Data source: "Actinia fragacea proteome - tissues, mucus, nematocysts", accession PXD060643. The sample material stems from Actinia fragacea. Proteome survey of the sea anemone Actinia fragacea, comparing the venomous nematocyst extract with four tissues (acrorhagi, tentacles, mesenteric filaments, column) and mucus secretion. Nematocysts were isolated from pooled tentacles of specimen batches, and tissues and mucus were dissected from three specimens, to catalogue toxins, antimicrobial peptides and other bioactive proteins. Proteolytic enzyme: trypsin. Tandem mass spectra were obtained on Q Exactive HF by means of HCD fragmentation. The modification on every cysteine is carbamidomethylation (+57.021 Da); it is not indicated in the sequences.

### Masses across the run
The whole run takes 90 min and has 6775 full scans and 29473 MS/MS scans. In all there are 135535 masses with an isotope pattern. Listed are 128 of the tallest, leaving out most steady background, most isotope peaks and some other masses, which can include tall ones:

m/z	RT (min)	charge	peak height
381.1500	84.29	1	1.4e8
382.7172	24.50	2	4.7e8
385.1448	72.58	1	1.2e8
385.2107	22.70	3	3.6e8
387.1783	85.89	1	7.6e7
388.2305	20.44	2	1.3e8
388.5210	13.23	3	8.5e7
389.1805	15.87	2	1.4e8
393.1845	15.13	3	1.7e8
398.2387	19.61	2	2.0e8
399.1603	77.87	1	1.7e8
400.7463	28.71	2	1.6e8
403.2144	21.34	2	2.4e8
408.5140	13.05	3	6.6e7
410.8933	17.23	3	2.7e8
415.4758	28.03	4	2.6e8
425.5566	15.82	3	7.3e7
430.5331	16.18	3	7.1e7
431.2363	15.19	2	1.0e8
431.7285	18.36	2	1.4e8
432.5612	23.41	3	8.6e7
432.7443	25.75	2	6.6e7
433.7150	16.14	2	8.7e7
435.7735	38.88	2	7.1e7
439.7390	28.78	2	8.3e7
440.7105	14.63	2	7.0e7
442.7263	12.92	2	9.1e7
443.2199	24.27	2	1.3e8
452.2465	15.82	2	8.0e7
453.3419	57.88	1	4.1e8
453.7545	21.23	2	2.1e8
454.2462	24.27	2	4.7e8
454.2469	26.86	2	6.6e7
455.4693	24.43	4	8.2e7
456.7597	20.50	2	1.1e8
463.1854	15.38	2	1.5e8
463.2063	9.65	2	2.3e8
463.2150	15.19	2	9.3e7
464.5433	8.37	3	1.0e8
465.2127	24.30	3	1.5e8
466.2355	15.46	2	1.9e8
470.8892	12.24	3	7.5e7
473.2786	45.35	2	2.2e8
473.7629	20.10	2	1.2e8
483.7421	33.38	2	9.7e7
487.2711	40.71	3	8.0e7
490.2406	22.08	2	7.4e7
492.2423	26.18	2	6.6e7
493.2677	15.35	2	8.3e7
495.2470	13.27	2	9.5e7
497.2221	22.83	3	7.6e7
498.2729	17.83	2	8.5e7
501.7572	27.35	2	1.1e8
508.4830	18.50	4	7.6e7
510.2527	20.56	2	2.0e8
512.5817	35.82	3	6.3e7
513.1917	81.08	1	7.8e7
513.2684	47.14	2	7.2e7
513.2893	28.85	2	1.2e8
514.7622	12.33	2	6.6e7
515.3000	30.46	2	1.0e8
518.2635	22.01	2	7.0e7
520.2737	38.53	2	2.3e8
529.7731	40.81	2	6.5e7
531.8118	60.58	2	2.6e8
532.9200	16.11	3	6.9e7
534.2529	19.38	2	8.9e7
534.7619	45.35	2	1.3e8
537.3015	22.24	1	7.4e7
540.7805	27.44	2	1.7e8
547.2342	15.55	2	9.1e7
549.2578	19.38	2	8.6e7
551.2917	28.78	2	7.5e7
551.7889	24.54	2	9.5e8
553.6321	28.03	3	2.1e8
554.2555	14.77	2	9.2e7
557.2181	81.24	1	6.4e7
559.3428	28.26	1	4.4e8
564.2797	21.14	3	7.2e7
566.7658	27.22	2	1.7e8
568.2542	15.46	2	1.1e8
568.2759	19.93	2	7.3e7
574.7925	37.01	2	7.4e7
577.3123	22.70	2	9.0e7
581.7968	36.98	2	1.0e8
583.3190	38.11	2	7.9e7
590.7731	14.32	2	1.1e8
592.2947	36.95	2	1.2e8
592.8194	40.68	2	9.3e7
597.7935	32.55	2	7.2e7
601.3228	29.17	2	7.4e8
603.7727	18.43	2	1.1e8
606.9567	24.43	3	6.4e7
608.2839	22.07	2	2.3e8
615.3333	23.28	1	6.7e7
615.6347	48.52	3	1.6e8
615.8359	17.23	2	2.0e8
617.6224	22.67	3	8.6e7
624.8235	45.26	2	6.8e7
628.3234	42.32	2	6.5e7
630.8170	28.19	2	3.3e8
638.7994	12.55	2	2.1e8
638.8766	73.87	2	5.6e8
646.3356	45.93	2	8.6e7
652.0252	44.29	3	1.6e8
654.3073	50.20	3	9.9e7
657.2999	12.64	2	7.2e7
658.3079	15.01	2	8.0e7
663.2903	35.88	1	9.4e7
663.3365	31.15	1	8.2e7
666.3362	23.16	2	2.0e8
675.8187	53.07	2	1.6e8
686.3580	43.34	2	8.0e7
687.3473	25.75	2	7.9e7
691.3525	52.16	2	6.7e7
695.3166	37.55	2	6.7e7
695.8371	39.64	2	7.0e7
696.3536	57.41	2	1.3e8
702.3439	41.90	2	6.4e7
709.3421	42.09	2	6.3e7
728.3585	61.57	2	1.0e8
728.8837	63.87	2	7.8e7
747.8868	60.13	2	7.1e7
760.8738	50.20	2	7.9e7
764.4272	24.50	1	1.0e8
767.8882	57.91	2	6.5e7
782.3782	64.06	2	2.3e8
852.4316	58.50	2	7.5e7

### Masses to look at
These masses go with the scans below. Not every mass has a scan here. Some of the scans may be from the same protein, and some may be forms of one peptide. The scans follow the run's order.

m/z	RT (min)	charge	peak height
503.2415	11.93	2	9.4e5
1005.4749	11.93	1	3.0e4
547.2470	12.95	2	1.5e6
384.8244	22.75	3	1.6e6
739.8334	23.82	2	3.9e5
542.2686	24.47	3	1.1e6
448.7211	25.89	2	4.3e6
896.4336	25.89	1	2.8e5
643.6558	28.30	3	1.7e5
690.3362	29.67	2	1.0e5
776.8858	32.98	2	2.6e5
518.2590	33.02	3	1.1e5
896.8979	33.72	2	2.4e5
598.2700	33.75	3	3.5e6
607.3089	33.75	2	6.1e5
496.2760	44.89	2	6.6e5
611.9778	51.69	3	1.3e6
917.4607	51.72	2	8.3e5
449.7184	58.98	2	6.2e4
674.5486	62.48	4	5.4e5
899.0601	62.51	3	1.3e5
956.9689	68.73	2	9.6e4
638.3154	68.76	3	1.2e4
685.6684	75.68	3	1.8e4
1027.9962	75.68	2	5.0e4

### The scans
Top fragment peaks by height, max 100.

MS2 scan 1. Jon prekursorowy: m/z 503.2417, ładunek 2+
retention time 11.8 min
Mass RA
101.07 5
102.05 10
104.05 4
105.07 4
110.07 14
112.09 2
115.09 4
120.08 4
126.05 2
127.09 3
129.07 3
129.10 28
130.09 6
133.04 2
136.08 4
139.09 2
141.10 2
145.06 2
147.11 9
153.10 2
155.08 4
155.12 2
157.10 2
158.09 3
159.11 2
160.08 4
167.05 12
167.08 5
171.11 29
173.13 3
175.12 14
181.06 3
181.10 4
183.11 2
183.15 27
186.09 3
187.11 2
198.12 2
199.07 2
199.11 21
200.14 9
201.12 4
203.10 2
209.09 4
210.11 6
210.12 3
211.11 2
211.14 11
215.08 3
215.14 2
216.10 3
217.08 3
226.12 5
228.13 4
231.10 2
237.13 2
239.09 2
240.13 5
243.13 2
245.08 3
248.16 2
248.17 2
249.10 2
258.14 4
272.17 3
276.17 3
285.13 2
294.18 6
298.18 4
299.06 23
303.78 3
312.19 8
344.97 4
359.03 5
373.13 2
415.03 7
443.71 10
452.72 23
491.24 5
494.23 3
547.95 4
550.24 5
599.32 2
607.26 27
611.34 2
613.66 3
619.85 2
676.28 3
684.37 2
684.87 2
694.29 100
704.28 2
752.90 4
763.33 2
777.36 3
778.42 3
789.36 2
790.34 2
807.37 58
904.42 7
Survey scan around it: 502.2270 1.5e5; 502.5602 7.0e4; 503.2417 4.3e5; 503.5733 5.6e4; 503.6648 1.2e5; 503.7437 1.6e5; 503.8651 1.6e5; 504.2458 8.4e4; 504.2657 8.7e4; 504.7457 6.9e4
Assignment: TPLSGCNTR
Posterior probability: 0.99
From: ZP domain-containing protein-like (LOC116286478, A0A6P8H0E9, Actinia tenebrosa)
Identified fragments:
m/z 694.29: y6
m/z 807.37: y7
m/z 171.11: a2
m/z 607.26: y5
m/z 183.15: internal PL-CO
m/z 452.72: y8^2+
m/z 199.11: b2
m/z 175.12: y1
m/z 211.14: internal PL
m/z 443.71: y8-H2O^2+
m/z 312.19: b3
m/z 904.42: y8
m/z 294.18: b3-H2O
m/z 240.13: internal LSG-H2O
m/z 550.24: y4
m/z 298.18: internal PLS
m/z 258.14: internal LSG
m/z 181.10: b2-H2O
m/z 201.12: internal LS
m/z 173.13: internal LS-CO
m/z 494.23: precursor-H2O^2+
m/z 158.09: y1-NH3
m/z 276.17: y2
m/z 216.10: internal NT
m/z 676.28: y6-H2O
m/z 183.11: internal LS-H2O
m/z 112.09: immonium R-NH3
m/z 789.36: y7-H2O
m/z 145.06: internal SG
m/z 133.04: immonium C(cam)
m/z 790.34: y7-NH3

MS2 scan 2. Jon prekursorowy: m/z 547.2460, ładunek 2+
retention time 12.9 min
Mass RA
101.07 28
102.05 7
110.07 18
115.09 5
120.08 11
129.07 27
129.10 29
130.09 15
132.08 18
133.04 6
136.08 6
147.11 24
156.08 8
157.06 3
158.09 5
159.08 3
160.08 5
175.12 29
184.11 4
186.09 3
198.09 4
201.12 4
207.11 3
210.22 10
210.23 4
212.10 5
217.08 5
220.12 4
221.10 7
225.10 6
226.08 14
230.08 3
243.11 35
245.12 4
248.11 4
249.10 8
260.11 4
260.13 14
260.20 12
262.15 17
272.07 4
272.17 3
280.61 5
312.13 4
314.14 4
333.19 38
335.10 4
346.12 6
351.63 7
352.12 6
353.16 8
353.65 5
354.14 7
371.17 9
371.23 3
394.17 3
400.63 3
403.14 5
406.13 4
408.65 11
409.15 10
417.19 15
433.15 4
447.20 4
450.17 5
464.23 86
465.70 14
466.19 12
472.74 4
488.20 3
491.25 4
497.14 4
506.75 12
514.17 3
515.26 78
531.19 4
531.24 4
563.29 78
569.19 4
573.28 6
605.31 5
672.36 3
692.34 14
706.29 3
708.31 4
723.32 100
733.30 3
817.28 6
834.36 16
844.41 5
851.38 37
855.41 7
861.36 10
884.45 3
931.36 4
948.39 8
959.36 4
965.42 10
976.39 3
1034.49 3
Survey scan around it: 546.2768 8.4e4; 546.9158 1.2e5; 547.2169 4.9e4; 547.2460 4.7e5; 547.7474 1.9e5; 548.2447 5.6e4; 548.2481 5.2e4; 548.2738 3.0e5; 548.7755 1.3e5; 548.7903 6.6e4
Assignment: GANQCVMASR
Posterior probability: 0.99
From: Ribokinase (LOC116291087, A0A6P8HC99, Actinia tenebrosa)
Identified fragments:
m/z 723.32: y6
m/z 464.23: y4
m/z 563.29: y5
m/z 333.19: y3
m/z 851.38: y7
m/z 243.11: b3
m/z 175.12: y1
m/z 101.07: a2
m/z 129.07: b2
m/z 262.15: y2
m/z 834.36: y7-NH3
m/z 417.19: y7-H2O^2+
m/z 226.08: b3-NH3
m/z 965.42: y8
m/z 371.17: b4
m/z 948.39: y8-NH3
m/z 353.16: b4-H2O
m/z 354.14: b4-NH3
m/z 133.04: immonium C(cam)
m/z 225.10: b3-H2O
m/z 353.65: y6-NH3^2+
m/z 158.09: y1-NH3
m/z 403.14: internal NQC
m/z 245.12: y2-NH3
m/z 314.14: internal ANQ
m/z 260.11: internal CV
m/z 531.19: b5
m/z 447.20: y4-NH3
m/z 706.29: y6-NH3
m/z 159.08: internal AS
m/z 186.09: internal AN
m/z 514.17: b5-NH3

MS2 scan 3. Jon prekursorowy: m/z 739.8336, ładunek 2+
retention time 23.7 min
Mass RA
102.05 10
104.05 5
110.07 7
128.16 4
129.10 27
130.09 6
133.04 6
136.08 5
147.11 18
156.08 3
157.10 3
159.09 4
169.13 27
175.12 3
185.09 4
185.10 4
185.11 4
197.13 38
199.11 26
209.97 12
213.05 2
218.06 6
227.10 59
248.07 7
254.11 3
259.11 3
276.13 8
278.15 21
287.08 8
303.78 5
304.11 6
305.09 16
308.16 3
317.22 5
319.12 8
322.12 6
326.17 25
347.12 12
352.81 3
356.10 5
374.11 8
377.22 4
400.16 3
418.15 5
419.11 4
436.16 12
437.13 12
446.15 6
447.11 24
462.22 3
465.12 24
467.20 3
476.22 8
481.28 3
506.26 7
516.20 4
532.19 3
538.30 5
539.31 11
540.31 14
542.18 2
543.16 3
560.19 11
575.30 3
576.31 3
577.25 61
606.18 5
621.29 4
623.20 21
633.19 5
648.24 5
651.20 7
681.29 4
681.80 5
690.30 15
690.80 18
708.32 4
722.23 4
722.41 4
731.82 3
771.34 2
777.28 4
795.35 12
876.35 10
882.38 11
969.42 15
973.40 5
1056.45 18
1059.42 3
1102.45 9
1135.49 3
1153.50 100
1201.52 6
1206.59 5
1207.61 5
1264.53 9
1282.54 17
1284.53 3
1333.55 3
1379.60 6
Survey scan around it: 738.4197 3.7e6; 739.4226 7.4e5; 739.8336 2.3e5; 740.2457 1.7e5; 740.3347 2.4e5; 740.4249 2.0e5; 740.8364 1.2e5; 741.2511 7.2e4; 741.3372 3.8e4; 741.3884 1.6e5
Assignment: VPEPSSSSSDEVMK
Posterior probability: 0.99
From: ADP-ribosylation factor GTPase-activating protein 3-like (LOC116289399, A0A6P8HHS7, Actinia tenebrosa)
Identified fragments:
m/z 1153.50: y11
m/z 577.25: y11^2+
m/z 227.10: internal PE
m/z 197.13: b2
m/z 169.13: a2
m/z 129.10: y1-H2O
m/z 199.11: internal PE-CO
m/z 326.17: b3
m/z 278.15: y2
m/z 147.11: y1
m/z 1056.45: y10
m/z 690.80: y13^2+ iso1
m/z 1282.54: y12
m/z 690.30: y13^2+
m/z 969.42: y9
m/z 795.35: y7
m/z 882.38: y8
m/z 102.05: immonium E
m/z 1264.53: y12-H2O
m/z 1102.45: b11
m/z 506.26: y4
m/z 1201.52: b12
m/z 130.09: y1-NH3
m/z 1379.60: y13
m/z 681.80: y13-H2O^2+ iso1
m/z 973.40: b10
m/z 104.05: immonium M
m/z 681.29: y13-H2O^2+
m/z 377.22: y3
m/z 621.29: y5
m/z 185.09: internal PS
m/z 708.32: y6
m/z 1135.49: y11-H2O
m/z 157.10: internal PS-CO
m/z 308.16: b3-H2O
m/z 771.34: b8

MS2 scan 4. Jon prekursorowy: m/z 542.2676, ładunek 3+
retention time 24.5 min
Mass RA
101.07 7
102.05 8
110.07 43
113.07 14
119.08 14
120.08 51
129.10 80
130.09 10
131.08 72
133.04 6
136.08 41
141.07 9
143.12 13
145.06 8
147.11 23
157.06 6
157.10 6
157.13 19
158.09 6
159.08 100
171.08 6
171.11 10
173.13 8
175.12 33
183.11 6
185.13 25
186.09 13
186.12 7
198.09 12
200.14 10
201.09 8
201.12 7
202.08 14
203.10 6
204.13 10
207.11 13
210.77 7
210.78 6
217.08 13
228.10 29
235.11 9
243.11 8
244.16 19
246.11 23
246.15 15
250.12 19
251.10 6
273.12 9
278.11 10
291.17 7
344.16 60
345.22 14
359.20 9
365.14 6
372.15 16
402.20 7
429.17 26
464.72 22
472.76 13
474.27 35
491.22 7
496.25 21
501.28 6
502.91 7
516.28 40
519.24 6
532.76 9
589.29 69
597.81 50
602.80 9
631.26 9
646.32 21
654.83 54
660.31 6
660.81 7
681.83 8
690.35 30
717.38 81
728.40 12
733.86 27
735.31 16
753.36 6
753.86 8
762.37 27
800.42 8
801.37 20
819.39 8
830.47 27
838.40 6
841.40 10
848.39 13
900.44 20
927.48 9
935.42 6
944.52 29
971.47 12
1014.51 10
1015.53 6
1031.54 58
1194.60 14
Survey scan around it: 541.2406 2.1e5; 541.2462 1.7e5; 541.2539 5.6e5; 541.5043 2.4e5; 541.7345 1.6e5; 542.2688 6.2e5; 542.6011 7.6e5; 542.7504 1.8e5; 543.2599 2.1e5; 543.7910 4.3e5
Assignment: TGSANYSNIKDEVAR
Posterior probability: 0.99
From: ADP-ribosylation factor GTPase-activating protein 3-like (LOC116289399, A0A6P8HHS7, Actinia tenebrosa)
Identified fragments:
m/z 159.08: b2
m/z 717.38: y6
m/z 131.08: a2
m/z 589.29: y5
m/z 1031.54: y9
m/z 654.83: y11^2+
m/z 597.81: y10^2+
m/z 136.08: immonium Y
m/z 516.28: y9^2+
m/z 474.27: y4
m/z 175.12: y1
m/z 690.35: y12^2+
m/z 228.10: b3-H2O
m/z 944.52: y8
m/z 830.47: y7
m/z 762.37: y14^2+
m/z 733.86: y13^2+
m/z 246.11: b3
m/z 646.32: y11-NH3^2+
m/z 250.12: internal NY-CO
m/z 246.15: y2
m/z 202.08: internal SN
m/z 345.22: y3
m/z 1194.60: y10
m/z 186.09: internal AN
m/z 472.76: y8^2+
m/z 143.12: internal VA-CO
m/z 171.11: internal VA
m/z 1014.51: y9-NH3
m/z 278.11: internal NY
m/z 141.07: b2-H2O
m/z 359.20: y6^2+
m/z 273.12: internal SAN
m/z 927.48: y8-NH3
m/z 681.83: y12-NH3^2+
m/z 145.06: internal GS
m/z 102.05: immonium E
m/z 753.86: y14-NH3^2+
m/z 753.36: y14-H2O^2+
m/z 158.09: y1-NH3
m/z 365.14: internal NYS
m/z 251.10: internal YS

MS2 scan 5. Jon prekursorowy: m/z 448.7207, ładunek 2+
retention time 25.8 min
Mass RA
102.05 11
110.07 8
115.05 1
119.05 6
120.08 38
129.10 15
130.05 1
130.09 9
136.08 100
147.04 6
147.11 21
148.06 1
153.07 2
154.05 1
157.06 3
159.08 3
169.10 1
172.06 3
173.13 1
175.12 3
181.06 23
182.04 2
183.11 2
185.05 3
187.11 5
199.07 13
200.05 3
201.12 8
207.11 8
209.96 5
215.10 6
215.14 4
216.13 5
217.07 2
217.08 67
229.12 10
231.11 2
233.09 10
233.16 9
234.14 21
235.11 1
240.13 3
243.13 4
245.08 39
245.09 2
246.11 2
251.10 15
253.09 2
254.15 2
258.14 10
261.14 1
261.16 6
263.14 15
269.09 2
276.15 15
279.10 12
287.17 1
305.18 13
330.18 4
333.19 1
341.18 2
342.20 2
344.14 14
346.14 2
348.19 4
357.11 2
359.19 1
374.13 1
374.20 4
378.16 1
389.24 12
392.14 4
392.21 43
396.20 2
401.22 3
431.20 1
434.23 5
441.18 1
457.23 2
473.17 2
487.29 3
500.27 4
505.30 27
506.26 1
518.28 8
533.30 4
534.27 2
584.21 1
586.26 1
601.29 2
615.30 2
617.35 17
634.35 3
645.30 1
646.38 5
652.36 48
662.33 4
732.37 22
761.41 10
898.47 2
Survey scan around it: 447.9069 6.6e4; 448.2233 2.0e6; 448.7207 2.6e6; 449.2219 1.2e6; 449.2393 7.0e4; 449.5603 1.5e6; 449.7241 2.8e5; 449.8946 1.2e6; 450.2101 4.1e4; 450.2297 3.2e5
Assignment: DEFLSASK
Posterior probability: 0.99
From: Nucleobindin-2-like (LOC116300255, A0A6P8IEY0, Actinia tenebrosa)
Identified fragments:
m/z 217.08: a2
m/z 652.36: y6
m/z 392.21: y4
m/z 245.08: b2
m/z 120.08: immonium F
m/z 505.30: y5
m/z 234.14: y2
m/z 147.11: y1
m/z 129.10: y1-H2O
m/z 305.18: y3
m/z 102.05: immonium E
m/z 233.16: internal FL-CO
m/z 130.09: y1-NH3
m/z 201.12: internal LS
m/z 261.16: internal FL
m/z 216.13: y2-H2O
m/z 392.14: b3
m/z 374.20: y4-H2O
m/z 348.19: internal FLS
m/z 330.18: internal FLS-H2O
m/z 634.35: y6-H2O
m/z 159.08: internal SA
m/z 487.29: y5-H2O
m/z 246.11: internal SAS
m/z 183.11: internal LS-H2O
m/z 173.13: internal LS-CO
m/z 359.19: internal LSAS
m/z 374.13: b3-H2O
m/z 287.17: y3-H2O

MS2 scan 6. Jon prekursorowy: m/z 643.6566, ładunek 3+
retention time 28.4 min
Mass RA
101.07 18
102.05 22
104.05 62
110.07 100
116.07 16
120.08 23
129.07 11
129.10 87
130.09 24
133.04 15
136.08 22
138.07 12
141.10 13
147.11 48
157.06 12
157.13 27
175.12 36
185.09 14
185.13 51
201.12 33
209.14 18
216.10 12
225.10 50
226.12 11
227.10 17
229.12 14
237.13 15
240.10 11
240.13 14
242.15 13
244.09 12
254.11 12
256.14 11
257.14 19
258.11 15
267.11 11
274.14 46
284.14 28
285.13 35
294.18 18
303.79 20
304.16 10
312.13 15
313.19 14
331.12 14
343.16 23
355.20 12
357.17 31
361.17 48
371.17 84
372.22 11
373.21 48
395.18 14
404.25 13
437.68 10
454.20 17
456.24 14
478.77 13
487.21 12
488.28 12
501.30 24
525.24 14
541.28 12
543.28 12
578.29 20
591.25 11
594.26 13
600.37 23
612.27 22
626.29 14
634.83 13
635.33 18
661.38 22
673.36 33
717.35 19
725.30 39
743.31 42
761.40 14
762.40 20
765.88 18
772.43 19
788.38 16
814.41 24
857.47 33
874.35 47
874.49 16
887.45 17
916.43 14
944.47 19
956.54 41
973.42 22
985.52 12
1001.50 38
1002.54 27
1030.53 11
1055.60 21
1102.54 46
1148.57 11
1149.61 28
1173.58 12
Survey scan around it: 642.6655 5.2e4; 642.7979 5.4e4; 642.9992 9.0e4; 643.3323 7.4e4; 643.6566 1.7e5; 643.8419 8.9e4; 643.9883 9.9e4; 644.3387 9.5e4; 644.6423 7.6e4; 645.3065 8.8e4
Assignment: SHSAAASMMVVEQVKPEK
Posterior probability: 0.99
From: ADP-ribosylation factor GTPase-activating protein 3-like (LOC116289399, A0A6P8HHS7, Actinia tenebrosa)
Identified fragments:
m/z 110.07: immonium H
m/z 129.10: y1-H2O
m/z 104.05: immonium M
m/z 225.10: b2
m/z 373.21: y3
m/z 147.11: y1
m/z 874.35: b9
m/z 743.31: b8
m/z 956.54: y8
m/z 725.30: b8-H2O
m/z 857.47: y7
m/z 357.17: internal VEQ
m/z 284.14: a3
m/z 130.09: y1-NH3
m/z 501.30: y4
m/z 600.37: y5
m/z 612.27: b7
m/z 973.42: b10
m/z 102.05: immonium E
m/z 1055.60: y9
m/z 101.07: immonium Q
m/z 454.20: b5
m/z 312.13: b3
m/z 456.24: internal VVEQ
m/z 525.24: b6
m/z 594.26: b7-H2O
m/z 478.77: y8^2+
m/z 242.15: y4-H2O^2+
m/z 355.20: y3-H2O
m/z 487.21: b10^2+
m/z 437.68: b9^2+

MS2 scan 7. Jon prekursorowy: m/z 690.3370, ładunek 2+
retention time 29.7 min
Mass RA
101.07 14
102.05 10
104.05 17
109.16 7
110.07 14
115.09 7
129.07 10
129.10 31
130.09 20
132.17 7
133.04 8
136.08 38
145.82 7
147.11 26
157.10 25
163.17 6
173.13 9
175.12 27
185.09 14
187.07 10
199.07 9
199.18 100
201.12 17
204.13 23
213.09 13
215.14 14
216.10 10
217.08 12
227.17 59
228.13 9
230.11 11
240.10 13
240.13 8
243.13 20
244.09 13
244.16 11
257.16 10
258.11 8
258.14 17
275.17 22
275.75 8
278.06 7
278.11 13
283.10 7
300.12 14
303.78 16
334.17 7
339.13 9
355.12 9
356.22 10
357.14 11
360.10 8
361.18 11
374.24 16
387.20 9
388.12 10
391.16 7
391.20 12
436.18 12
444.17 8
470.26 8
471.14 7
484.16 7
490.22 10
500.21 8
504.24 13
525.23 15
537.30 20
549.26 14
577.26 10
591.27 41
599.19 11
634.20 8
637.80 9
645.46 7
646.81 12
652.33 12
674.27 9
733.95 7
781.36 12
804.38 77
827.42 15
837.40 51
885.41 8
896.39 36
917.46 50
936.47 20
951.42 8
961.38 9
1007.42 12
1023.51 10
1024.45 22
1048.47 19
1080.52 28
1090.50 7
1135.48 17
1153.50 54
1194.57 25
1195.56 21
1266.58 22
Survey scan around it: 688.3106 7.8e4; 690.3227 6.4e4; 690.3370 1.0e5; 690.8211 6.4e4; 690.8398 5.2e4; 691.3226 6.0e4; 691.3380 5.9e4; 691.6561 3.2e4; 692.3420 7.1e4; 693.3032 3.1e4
Assignment: ILEQDEDYVQK
Posterior probability: 0.99
From: Nucleobindin-2-like (LOC116300255, A0A6P8IEY0, Actinia tenebrosa)
Identified fragments:
m/z 199.18: a2
m/z 227.17: b2
m/z 1153.50: y9
m/z 136.08: immonium Y
m/z 896.39: y7
m/z 129.10: y1-H2O
m/z 147.11: y1
m/z 1266.58: y10
m/z 1024.45: y8
m/z 275.17: y2
m/z 130.09: y1-NH3
m/z 537.30: y4
m/z 1135.48: y9-H2O
m/z 258.14: y2-NH3
m/z 374.24: y3
m/z 101.07: immonium Q
m/z 652.33: y5
m/z 1007.42: y8-NH3
m/z 781.36: y6
m/z 391.20: internal YVQ
m/z 577.26: y9^2+
m/z 356.22: b3
m/z 257.16: y2-H2O
m/z 102.05: immonium E
m/z 360.10: internal DED

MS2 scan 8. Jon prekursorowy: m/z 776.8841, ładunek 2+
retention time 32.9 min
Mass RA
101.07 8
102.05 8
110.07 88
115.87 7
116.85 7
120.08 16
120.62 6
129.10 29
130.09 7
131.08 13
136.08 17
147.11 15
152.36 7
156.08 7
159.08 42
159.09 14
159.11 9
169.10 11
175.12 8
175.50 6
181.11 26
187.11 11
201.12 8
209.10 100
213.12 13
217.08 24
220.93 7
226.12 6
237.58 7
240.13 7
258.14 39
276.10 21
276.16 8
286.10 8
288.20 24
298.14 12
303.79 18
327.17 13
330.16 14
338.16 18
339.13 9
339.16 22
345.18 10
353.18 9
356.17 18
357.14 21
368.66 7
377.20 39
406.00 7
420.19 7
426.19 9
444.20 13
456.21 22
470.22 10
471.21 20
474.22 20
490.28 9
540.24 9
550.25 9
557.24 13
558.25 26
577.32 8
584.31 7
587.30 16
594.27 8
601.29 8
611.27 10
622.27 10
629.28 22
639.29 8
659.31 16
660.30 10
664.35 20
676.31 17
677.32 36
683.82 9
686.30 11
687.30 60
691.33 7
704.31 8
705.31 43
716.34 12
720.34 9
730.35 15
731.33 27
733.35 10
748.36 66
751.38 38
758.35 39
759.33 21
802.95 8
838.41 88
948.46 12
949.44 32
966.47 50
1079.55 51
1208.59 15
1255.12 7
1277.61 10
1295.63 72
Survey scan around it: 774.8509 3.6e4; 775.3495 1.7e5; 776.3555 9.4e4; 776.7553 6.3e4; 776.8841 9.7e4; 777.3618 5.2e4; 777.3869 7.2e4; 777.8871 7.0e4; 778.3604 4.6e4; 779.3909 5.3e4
Assignment: SAVSELQSSSSITEK
Posterior probability: 0.99
From: PSME3-interacting protein-like isoform X1 (LOC116296597, A0A6P8HYM3, Actinia tenebrosa)
Identified fragments:
m/z 838.41: y8
m/z 1295.63: y12
m/z 1079.55: y10
m/z 966.47: y9
m/z 159.08: b2
m/z 377.20: y3
m/z 258.14: b3
m/z 751.38: y7
m/z 949.44: y9-NH3
m/z 129.10: y1-H2O
m/z 456.21: b5-H2O
m/z 664.35: y6
m/z 474.22: b5
m/z 587.30: b6
m/z 147.11: y1
m/z 1208.59: y11
m/z 330.16: internal SEL
m/z 327.17: b4-H2O
m/z 131.08: a2
m/z 948.46: y9-H2O
m/z 345.18: b4
m/z 1277.61: b13
m/z 490.28: y4
m/z 577.32: y5
m/z 102.05: immonium E
m/z 276.16: y2
m/z 101.07: immonium Q
m/z 130.09: y1-NH3
m/z 240.13: b3-H2O

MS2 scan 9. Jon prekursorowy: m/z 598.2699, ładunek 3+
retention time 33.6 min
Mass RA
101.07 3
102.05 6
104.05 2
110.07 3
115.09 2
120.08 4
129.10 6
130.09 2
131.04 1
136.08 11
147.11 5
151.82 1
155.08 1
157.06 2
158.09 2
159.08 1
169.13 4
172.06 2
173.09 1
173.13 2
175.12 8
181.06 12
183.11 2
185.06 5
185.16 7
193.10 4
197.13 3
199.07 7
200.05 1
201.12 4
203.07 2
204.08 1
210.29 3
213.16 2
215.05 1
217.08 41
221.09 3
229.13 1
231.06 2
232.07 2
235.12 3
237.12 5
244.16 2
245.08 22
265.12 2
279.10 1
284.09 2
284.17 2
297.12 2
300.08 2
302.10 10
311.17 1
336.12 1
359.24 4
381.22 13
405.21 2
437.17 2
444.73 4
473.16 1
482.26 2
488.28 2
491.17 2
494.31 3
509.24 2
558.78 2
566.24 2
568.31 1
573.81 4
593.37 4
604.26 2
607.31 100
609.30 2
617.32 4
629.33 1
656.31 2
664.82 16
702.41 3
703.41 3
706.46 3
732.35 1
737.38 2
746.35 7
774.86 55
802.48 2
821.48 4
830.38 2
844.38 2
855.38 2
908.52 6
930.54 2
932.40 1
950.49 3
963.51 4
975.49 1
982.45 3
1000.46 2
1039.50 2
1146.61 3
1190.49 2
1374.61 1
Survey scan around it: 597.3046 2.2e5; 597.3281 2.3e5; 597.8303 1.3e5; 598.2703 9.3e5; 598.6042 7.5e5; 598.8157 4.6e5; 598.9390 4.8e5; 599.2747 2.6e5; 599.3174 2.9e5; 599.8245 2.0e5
Assignment: DEGYDPVERDEEIAR
Posterior probability: 0.99
From: Nucleobindin-2-like (LOC116300255, A0A6P8IEY0, Actinia tenebrosa)
Identified fragments:
m/z 607.31: y10^2+
m/z 774.86: y13^2+
m/z 217.08: a2
m/z 245.08: b2
m/z 664.82: y11^2+
m/z 136.08: immonium Y
m/z 302.10: b3
m/z 175.12: y1
m/z 746.35: y12^2+
m/z 102.05: immonium E
m/z 169.13: internal PV-CO
m/z 444.73: y7^2+
m/z 193.10: internal GY-CO
m/z 359.24: y3
m/z 617.32: y5
m/z 221.09: internal GY
m/z 197.13: internal PV
m/z 1000.46: y8-NH3
m/z 558.78: y9^2+
m/z 656.31: y11-NH3^2+
m/z 509.24: y8^2+
m/z 830.38: y14-H2O^2+
m/z 284.09: b3-H2O
m/z 488.28: y4
m/z 158.09: y1-NH3
m/z 732.35: y6
m/z 279.10: internal YD
m/z 229.13: y2-NH3
m/z 336.12: internal GYD

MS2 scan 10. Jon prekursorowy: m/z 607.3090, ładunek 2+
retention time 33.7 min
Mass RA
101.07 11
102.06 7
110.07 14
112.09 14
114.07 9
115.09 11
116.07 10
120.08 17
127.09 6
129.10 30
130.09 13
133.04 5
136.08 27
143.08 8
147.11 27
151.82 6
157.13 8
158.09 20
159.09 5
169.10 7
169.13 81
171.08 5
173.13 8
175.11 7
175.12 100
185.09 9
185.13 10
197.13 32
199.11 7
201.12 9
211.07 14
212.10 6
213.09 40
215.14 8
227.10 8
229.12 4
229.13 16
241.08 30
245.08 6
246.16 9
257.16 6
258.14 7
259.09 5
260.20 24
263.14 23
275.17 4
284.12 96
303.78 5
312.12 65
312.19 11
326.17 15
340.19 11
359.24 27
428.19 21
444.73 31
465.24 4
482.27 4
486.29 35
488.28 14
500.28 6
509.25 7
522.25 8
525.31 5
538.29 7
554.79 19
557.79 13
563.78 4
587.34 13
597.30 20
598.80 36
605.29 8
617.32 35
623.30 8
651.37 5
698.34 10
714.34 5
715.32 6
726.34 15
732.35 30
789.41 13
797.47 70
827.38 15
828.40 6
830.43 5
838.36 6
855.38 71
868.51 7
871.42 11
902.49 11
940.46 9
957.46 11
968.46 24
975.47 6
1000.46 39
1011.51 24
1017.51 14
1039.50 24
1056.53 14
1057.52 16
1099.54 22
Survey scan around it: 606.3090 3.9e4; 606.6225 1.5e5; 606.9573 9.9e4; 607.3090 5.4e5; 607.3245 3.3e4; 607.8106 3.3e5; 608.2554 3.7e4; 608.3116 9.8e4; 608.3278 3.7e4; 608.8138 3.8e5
Compared with scan 9, the neutral mass is about 579.18 Da lighter. The two peak together, so the shorter may have broken off the longer in the ion source. The peaks in common include that scan's y1, y3, y4, y5, y6, y7^2+ and y8^2+.
Assignment: PVERDEEIAR
Posterior probability: 0.99
From: Nucleobindin-2-like (LOC116300255, A0A6P8IEY0, Actinia tenebrosa)
Identified fragments:
m/z 175.12: y1
m/z 169.13: a2
m/z 855.38: b7
m/z 1000.46: y8-NH3
m/z 598.80: precursor-NH3^2+
m/z 617.32: y5
m/z 197.13: b2
m/z 444.73: y7^2+
m/z 241.08: internal EE-H2O
m/z 732.35: y6
m/z 359.24: y3
m/z 968.46: b8
m/z 1039.50: b9
m/z 1011.51: a9
m/z 1099.54: y9-NH3
m/z 428.19: b7^2+
m/z 158.09: y1-NH3
m/z 597.30: b5
m/z 229.13: y2-NH3
m/z 326.17: b3
m/z 827.38: a7
m/z 726.34: b6
m/z 112.09: immonium R-NH3
m/z 488.28: y4
m/z 871.42: y7-NH3
m/z 185.13: internal IA
m/z 698.34: a6
m/z 246.16: y2
m/z 201.12: internal VE-CO
m/z 157.13: internal IA-CO
m/z 509.25: y8^2+
m/z 102.06: immonium E
m/z 838.36: b7-NH3
m/z 715.32: y6-NH3
m/z 245.08: internal DE
m/z 259.09: internal EE
m/z 714.34: y6-H2O
m/z 465.24: b4-NH3
m/z 229.12: internal VE
m/z 482.27: b4

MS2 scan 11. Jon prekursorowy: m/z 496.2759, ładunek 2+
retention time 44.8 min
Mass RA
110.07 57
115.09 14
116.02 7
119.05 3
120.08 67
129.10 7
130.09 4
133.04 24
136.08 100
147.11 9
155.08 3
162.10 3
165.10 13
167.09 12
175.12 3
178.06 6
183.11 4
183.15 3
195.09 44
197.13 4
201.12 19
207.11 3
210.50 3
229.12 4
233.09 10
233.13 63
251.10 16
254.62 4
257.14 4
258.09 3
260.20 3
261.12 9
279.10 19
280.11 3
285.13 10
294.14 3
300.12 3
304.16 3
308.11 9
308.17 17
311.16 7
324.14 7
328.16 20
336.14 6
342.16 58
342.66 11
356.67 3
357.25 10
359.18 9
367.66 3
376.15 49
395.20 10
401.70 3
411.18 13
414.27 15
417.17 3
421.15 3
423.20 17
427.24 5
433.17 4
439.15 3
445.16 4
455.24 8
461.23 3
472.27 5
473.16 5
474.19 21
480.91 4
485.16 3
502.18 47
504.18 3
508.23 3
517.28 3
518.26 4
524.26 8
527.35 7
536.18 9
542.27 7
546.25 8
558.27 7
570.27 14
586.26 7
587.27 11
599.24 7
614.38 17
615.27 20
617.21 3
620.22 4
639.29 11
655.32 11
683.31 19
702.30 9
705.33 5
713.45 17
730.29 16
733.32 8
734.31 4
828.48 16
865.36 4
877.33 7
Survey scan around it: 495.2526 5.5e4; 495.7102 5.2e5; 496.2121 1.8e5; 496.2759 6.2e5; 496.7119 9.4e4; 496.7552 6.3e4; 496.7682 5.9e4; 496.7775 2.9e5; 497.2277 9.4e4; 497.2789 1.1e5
Assignment: YDVSLGPLK
Posterior probability: 0.99
From: ZP domain-containing protein-like (LOC116286478, A0A6P8H0E9, Actinia tenebrosa)
Identified fragments:
m/z 136.08: immonium Y
m/z 279.10: b2
m/z 614.38: y6
m/z 713.45: y7
m/z 251.10: a2
m/z 828.48: y8
m/z 414.27: y4
m/z 357.25: y3
m/z 147.11: y1
m/z 129.10: y1-H2O
m/z 527.35: y5
m/z 130.09: y1-NH3
m/z 260.20: y2

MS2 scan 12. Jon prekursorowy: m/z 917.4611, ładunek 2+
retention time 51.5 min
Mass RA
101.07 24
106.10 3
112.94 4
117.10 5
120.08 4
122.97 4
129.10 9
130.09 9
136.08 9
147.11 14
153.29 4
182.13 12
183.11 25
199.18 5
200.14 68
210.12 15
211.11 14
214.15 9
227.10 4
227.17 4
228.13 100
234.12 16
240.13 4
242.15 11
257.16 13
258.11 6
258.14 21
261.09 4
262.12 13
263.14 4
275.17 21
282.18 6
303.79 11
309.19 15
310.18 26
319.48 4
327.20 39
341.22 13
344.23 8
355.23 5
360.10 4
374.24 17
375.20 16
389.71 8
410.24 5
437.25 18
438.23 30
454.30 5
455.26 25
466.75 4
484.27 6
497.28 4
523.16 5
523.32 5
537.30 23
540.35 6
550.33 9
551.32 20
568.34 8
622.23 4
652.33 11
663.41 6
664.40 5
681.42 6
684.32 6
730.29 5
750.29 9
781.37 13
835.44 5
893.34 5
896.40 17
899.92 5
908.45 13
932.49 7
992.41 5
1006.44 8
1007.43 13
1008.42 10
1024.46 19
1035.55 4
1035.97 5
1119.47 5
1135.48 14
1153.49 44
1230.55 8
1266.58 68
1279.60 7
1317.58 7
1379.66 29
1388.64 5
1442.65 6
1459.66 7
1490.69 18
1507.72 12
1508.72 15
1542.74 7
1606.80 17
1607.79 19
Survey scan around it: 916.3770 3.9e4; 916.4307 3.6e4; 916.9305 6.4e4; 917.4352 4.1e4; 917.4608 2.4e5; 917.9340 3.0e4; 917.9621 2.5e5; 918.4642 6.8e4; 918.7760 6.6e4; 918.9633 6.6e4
Relative to scan 7, this peptide measures about 454.25 Da heavier. Shared peaks include scan 7's y3, y4, y5, y6, y7, y8, y9 and y10. Shifted by that mass: scan 7's b2 to 681.42 (b6 here).
Assignment: QVVQILEQDEDYVQK
Posterior probability: 0.99
From: Nucleobindin-2-like (LOC116300255, A0A6P8IEY0, Actinia tenebrosa)
Identified fragments:
m/z 228.13: b2
m/z 1266.58: y10
m/z 200.14: a2
m/z 1153.49: y9
m/z 327.20: b3
m/z 438.23: b4-NH3
m/z 1379.66: y11
m/z 310.18: b3-NH3
m/z 455.26: b4
m/z 101.07: a1
m/z 537.30: y4
m/z 258.14: y2-NH3
m/z 275.17: y2
m/z 551.32: b5-NH3
m/z 1607.79: y13 iso1
m/z 1024.46: y8
m/z 1490.69: y12-NH3
m/z 437.25: b4-H2O
m/z 374.24: y3
m/z 896.40: y7
m/z 1606.80: y13
m/z 309.19: b3-H2O
m/z 1508.72: y12 iso1
m/z 210.12: b2-H2O
m/z 147.11: y1
m/z 211.11: b2-NH3
m/z 1135.48: y9-H2O
m/z 257.16: y2-H2O
m/z 908.45: precursor-H2O^2+
m/z 781.37: y6
m/z 341.22: internal VQI
m/z 1007.43: y8-NH3
m/z 1507.72: y12
m/z 652.33: y5
m/z 242.15: internal QI
m/z 550.33: b5-H2O
m/z 214.15: internal QI-CO
m/z 129.10: y1-H2O
m/z 136.08: immonium Y
m/z 130.09: y1-NH3
m/z 568.34: b5
m/z 1006.44: y8-H2O
m/z 1542.74: b13-NH3
m/z 1279.60: b11-H2O
m/z 540.35: a5
m/z 681.42: b6
m/z 663.41: b6-H2O
m/z 258.11: internal EQ
m/z 484.27: internal QILE
m/z 523.16: internal DEDY
m/z 355.23: internal QIL
m/z 199.18: internal IL-CO
m/z 664.40: b6-NH3
m/z 454.30: internal VQIL
m/z 1035.55: b9-H2O
m/z 360.10: internal DED
m/z 263.14: internal YV
m/z 227.17: internal IL

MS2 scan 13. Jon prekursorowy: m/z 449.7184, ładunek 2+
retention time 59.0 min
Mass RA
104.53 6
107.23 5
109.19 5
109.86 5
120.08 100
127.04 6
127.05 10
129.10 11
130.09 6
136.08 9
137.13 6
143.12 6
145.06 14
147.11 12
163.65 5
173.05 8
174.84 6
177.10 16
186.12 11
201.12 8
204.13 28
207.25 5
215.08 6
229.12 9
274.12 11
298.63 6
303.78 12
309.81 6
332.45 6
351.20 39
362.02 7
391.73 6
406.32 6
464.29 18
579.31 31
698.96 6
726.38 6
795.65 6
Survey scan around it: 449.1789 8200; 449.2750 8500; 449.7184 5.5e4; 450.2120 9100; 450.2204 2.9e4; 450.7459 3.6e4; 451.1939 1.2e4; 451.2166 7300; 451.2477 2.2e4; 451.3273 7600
Assignment: DGFDIFGK
Posterior probability: 0.99
From: Uncharacterized protein LOC116296688 (LOC116296688, A0A6P8HZ90, Actinia tenebrosa)
Identified fragments:
m/z 120.08: immonium F
m/z 351.20: y3
m/z 579.31: y5
m/z 204.13: y2
m/z 464.29: y4
m/z 145.06: a2
m/z 147.11: y1
m/z 186.12: y2-H2O
m/z 129.10: y1-H2O
m/z 229.12: internal DI
m/z 201.12: internal DI-CO
m/z 173.05: b2
m/z 130.09: y1-NH3
m/z 726.38: y6

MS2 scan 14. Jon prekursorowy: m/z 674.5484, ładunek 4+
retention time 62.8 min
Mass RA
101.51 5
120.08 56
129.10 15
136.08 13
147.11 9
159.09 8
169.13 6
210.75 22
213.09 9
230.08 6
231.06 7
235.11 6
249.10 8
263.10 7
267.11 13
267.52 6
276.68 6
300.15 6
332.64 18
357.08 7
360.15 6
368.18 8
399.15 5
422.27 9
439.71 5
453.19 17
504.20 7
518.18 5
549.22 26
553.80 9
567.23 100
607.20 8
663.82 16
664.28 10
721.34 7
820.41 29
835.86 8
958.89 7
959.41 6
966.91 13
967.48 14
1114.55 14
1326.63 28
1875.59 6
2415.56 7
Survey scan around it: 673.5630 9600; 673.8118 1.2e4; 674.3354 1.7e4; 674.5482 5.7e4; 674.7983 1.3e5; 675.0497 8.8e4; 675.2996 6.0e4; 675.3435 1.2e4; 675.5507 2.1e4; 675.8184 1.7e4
Assignment: EHWNPVFDDDNPDFFGPEDFKK
Posterior probability: 0.99
From: Nucleobindin-2-like (LOC116300255, A0A6P8IEY0, Actinia tenebrosa)
Identified fragments:
m/z 567.23: b4
m/z 120.08: immonium F
m/z 820.41: y7
m/z 1326.63: y11
m/z 549.22: b4-H2O
m/z 332.64: b5^2+
m/z 453.19: b3
m/z 663.82: y11^2+
m/z 129.10: y1-H2O
m/z 1114.55: y9
m/z 967.48: y8
m/z 267.11: b2
m/z 664.28: b5
m/z 147.11: y1
m/z 213.09: internal PD
m/z 422.27: y3
m/z 835.86: y14^2+
m/z 249.10: b2-H2O
m/z 159.09: immonium W
m/z 263.10: internal FD
m/z 231.06: internal DD
m/z 230.08: internal DN
m/z 235.11: internal FD-CO
m/z 360.15: internal PDF
m/z 399.15: internal GPED

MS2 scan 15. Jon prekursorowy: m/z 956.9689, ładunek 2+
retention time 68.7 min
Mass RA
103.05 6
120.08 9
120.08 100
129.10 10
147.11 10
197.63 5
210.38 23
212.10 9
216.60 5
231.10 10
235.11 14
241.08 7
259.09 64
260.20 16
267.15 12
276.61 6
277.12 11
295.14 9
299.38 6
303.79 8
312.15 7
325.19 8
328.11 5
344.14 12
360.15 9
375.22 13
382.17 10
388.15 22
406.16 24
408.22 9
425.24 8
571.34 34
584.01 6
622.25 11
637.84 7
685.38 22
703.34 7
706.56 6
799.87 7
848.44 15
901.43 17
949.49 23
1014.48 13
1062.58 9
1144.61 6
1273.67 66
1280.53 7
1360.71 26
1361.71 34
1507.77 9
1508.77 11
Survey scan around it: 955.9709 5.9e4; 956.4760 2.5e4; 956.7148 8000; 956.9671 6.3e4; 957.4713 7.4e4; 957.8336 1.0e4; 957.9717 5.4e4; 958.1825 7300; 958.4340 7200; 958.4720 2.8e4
Assignment: EEFFSPNLTYNPVDLK
Posterior probability: 0.99
From: ADP-ribosylation factor GTPase-activating protein 3-like (LOC116289399, A0A6P8HHS7, Actinia tenebrosa)
Identified fragments:
m/z 120.08: immonium F
m/z 1273.67: y11
m/z 259.09: b2
m/z 571.34: y5
m/z 1361.71: y12 iso1
m/z 1360.71: y12
m/z 406.16: b3
m/z 949.49: y8
m/z 388.15: b3-H2O
m/z 685.38: y6
m/z 260.20: y2
m/z 848.44: y7
m/z 235.11: internal FS
m/z 375.22: y3
m/z 267.15: internal FF-CO
m/z 1508.77: y13 iso1
m/z 622.25: b5-H2O
m/z 277.12: internal EF
m/z 129.10: y1-H2O
m/z 147.11: y1
m/z 231.10: a2
m/z 382.17: internal FFS
m/z 212.10: internal PN
m/z 1507.77: y13
m/z 295.14: internal FF
m/z 1062.58: y9
m/z 425.24: internal PVDL
m/z 312.15: internal PVD
m/z 703.34: internal PNLTYN
m/z 241.08: b2-H2O

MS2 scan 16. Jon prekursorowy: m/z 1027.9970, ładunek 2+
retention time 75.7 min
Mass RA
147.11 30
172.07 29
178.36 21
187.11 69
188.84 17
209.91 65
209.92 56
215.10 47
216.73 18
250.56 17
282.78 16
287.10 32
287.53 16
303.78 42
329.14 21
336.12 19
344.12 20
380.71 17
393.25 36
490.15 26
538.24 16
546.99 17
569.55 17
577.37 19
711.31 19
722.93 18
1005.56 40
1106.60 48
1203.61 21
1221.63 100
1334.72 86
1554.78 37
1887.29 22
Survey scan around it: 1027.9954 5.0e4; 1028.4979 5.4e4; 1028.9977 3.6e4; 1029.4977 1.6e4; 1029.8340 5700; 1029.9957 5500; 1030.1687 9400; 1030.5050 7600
Assignment: DVNGDGYLDTGELEALFVK
Posterior probability: 0.99
From: Nucleobindin-2-like (LOC116300255, A0A6P8IEY0, Actinia tenebrosa)
Identified fragments:
m/z 1221.63: y11
m/z 1334.72: y12
m/z 187.11: a2
m/z 1106.60: y10
m/z 215.10: b2
m/z 1005.56: y9
m/z 1554.78: y14
m/z 393.25: y3
m/z 287.10: internal NGD
m/z 147.11: y1
m/z 172.07: internal NG
m/z 1203.61: y11-H2O
m/z 329.14: b3
m/z 344.12: internal NGDG
m/z 577.37: y5
m/z 336.12: internal DGY

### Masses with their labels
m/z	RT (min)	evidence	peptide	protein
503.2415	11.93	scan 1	TPLSGCNTR	ZP domain-containing protein-like (A0A6P8H0E9)
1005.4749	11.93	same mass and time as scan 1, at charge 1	TPLSGCNTR	ZP domain-containing protein-like (A0A6P8H0E9)
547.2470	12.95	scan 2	GANQCVMASR	Ribokinase (A0A6P8HC99)
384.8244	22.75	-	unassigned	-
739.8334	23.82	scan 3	VPEPSSSSSDEVMK	ADP-ribosylation factor GTPase-activating protein 3-like (A0A6P8HHS7)
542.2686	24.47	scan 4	TGSANYSNIKDEVAR	ADP-ribosylation factor GTPase-activating protein 3-like (A0A6P8HHS7)
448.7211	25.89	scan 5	DEFLSASK	Nucleobindin-2-like (A0A6P8IEY0)
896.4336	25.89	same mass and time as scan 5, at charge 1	DEFLSASK	Nucleobindin-2-like (A0A6P8IEY0)
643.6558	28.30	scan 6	SHSAAASMMVVEQVKPEK	ADP-ribosylation factor GTPase-activating protein 3-like (A0A6P8HHS7)
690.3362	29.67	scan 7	ILEQDEDYVQK	Nucleobindin-2-like (A0A6P8IEY0)
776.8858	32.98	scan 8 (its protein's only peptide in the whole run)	SAVSELQSSSSITEK	PSME3-interacting protein-like isoform X1 (A0A6P8HYM3) (rests on one peptide)
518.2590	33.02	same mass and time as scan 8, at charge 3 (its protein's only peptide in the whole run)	SAVSELQSSSSITEK	PSME3-interacting protein-like isoform X1 (A0A6P8HYM3) (rests on one peptide)
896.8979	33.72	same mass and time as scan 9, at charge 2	DEGYDPVERDEEIAR	Nucleobindin-2-like (A0A6P8IEY0)
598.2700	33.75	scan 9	DEGYDPVERDEEIAR	Nucleobindin-2-like (A0A6P8IEY0)
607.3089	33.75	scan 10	PVERDEEIAR	Nucleobindin-2-like (A0A6P8IEY0)
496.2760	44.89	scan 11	YDVSLGPLK	ZP domain-containing protein-like (A0A6P8H0E9)
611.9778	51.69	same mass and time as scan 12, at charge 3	QVVQILEQDEDYVQK	Nucleobindin-2-like (A0A6P8IEY0)
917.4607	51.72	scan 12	QVVQILEQDEDYVQK	Nucleobindin-2-like (A0A6P8IEY0)
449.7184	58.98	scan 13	DGFDIFGK	Uncharacterized protein LOC116296688 (A0A6P8HZ90)
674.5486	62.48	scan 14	EHWNPVFDDDNPDFFGPEDFKK	Nucleobindin-2-like (A0A6P8IEY0)
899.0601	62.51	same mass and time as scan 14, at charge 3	EHWNPVFDDDNPDFFGPEDFKK	Nucleobindin-2-like (A0A6P8IEY0)
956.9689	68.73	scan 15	EEFFSPNLTYNPVDLK	ADP-ribosylation factor GTPase-activating protein 3-like (A0A6P8HHS7)
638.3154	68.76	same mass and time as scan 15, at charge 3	EEFFSPNLTYNPVDLK	ADP-ribosylation factor GTPase-activating protein 3-like (A0A6P8HHS7)
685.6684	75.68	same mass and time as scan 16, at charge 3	DVNGDGYLDTGELEALFVK	Nucleobindin-2-like (A0A6P8IEY0)
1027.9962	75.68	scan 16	DVNGDGYLDTGELEALFVK	Nucleobindin-2-like (A0A6P8IEY0)

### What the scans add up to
- Scans 1 and 11: 2 peptides of ZP domain-containing protein-like (LOC116286478, A0A6P8H0E9, Actinia tenebrosa). These scans cover residues 80-88 and 320-328 of its 371 residues.
- Scans 3, 4, 6 and 15: 4 peptides of ADP-ribosylation factor GTPase-activating protein 3-like (LOC116289399, A0A6P8HHS7, Actinia tenebrosa). These scans cover residues 268-283, 321-338, 412-425 and 481-495 of its 519 residues.
- Scans 5, 7, 9, 10, 12, 14 and 16: 7 peptides of Nucleobindin-2-like (LOC116300255, A0A6P8IEY0, Actinia tenebrosa). These scans cover residues 48-62, 120-141, 239-257, 267-281 and 301-308 of its 373 residues.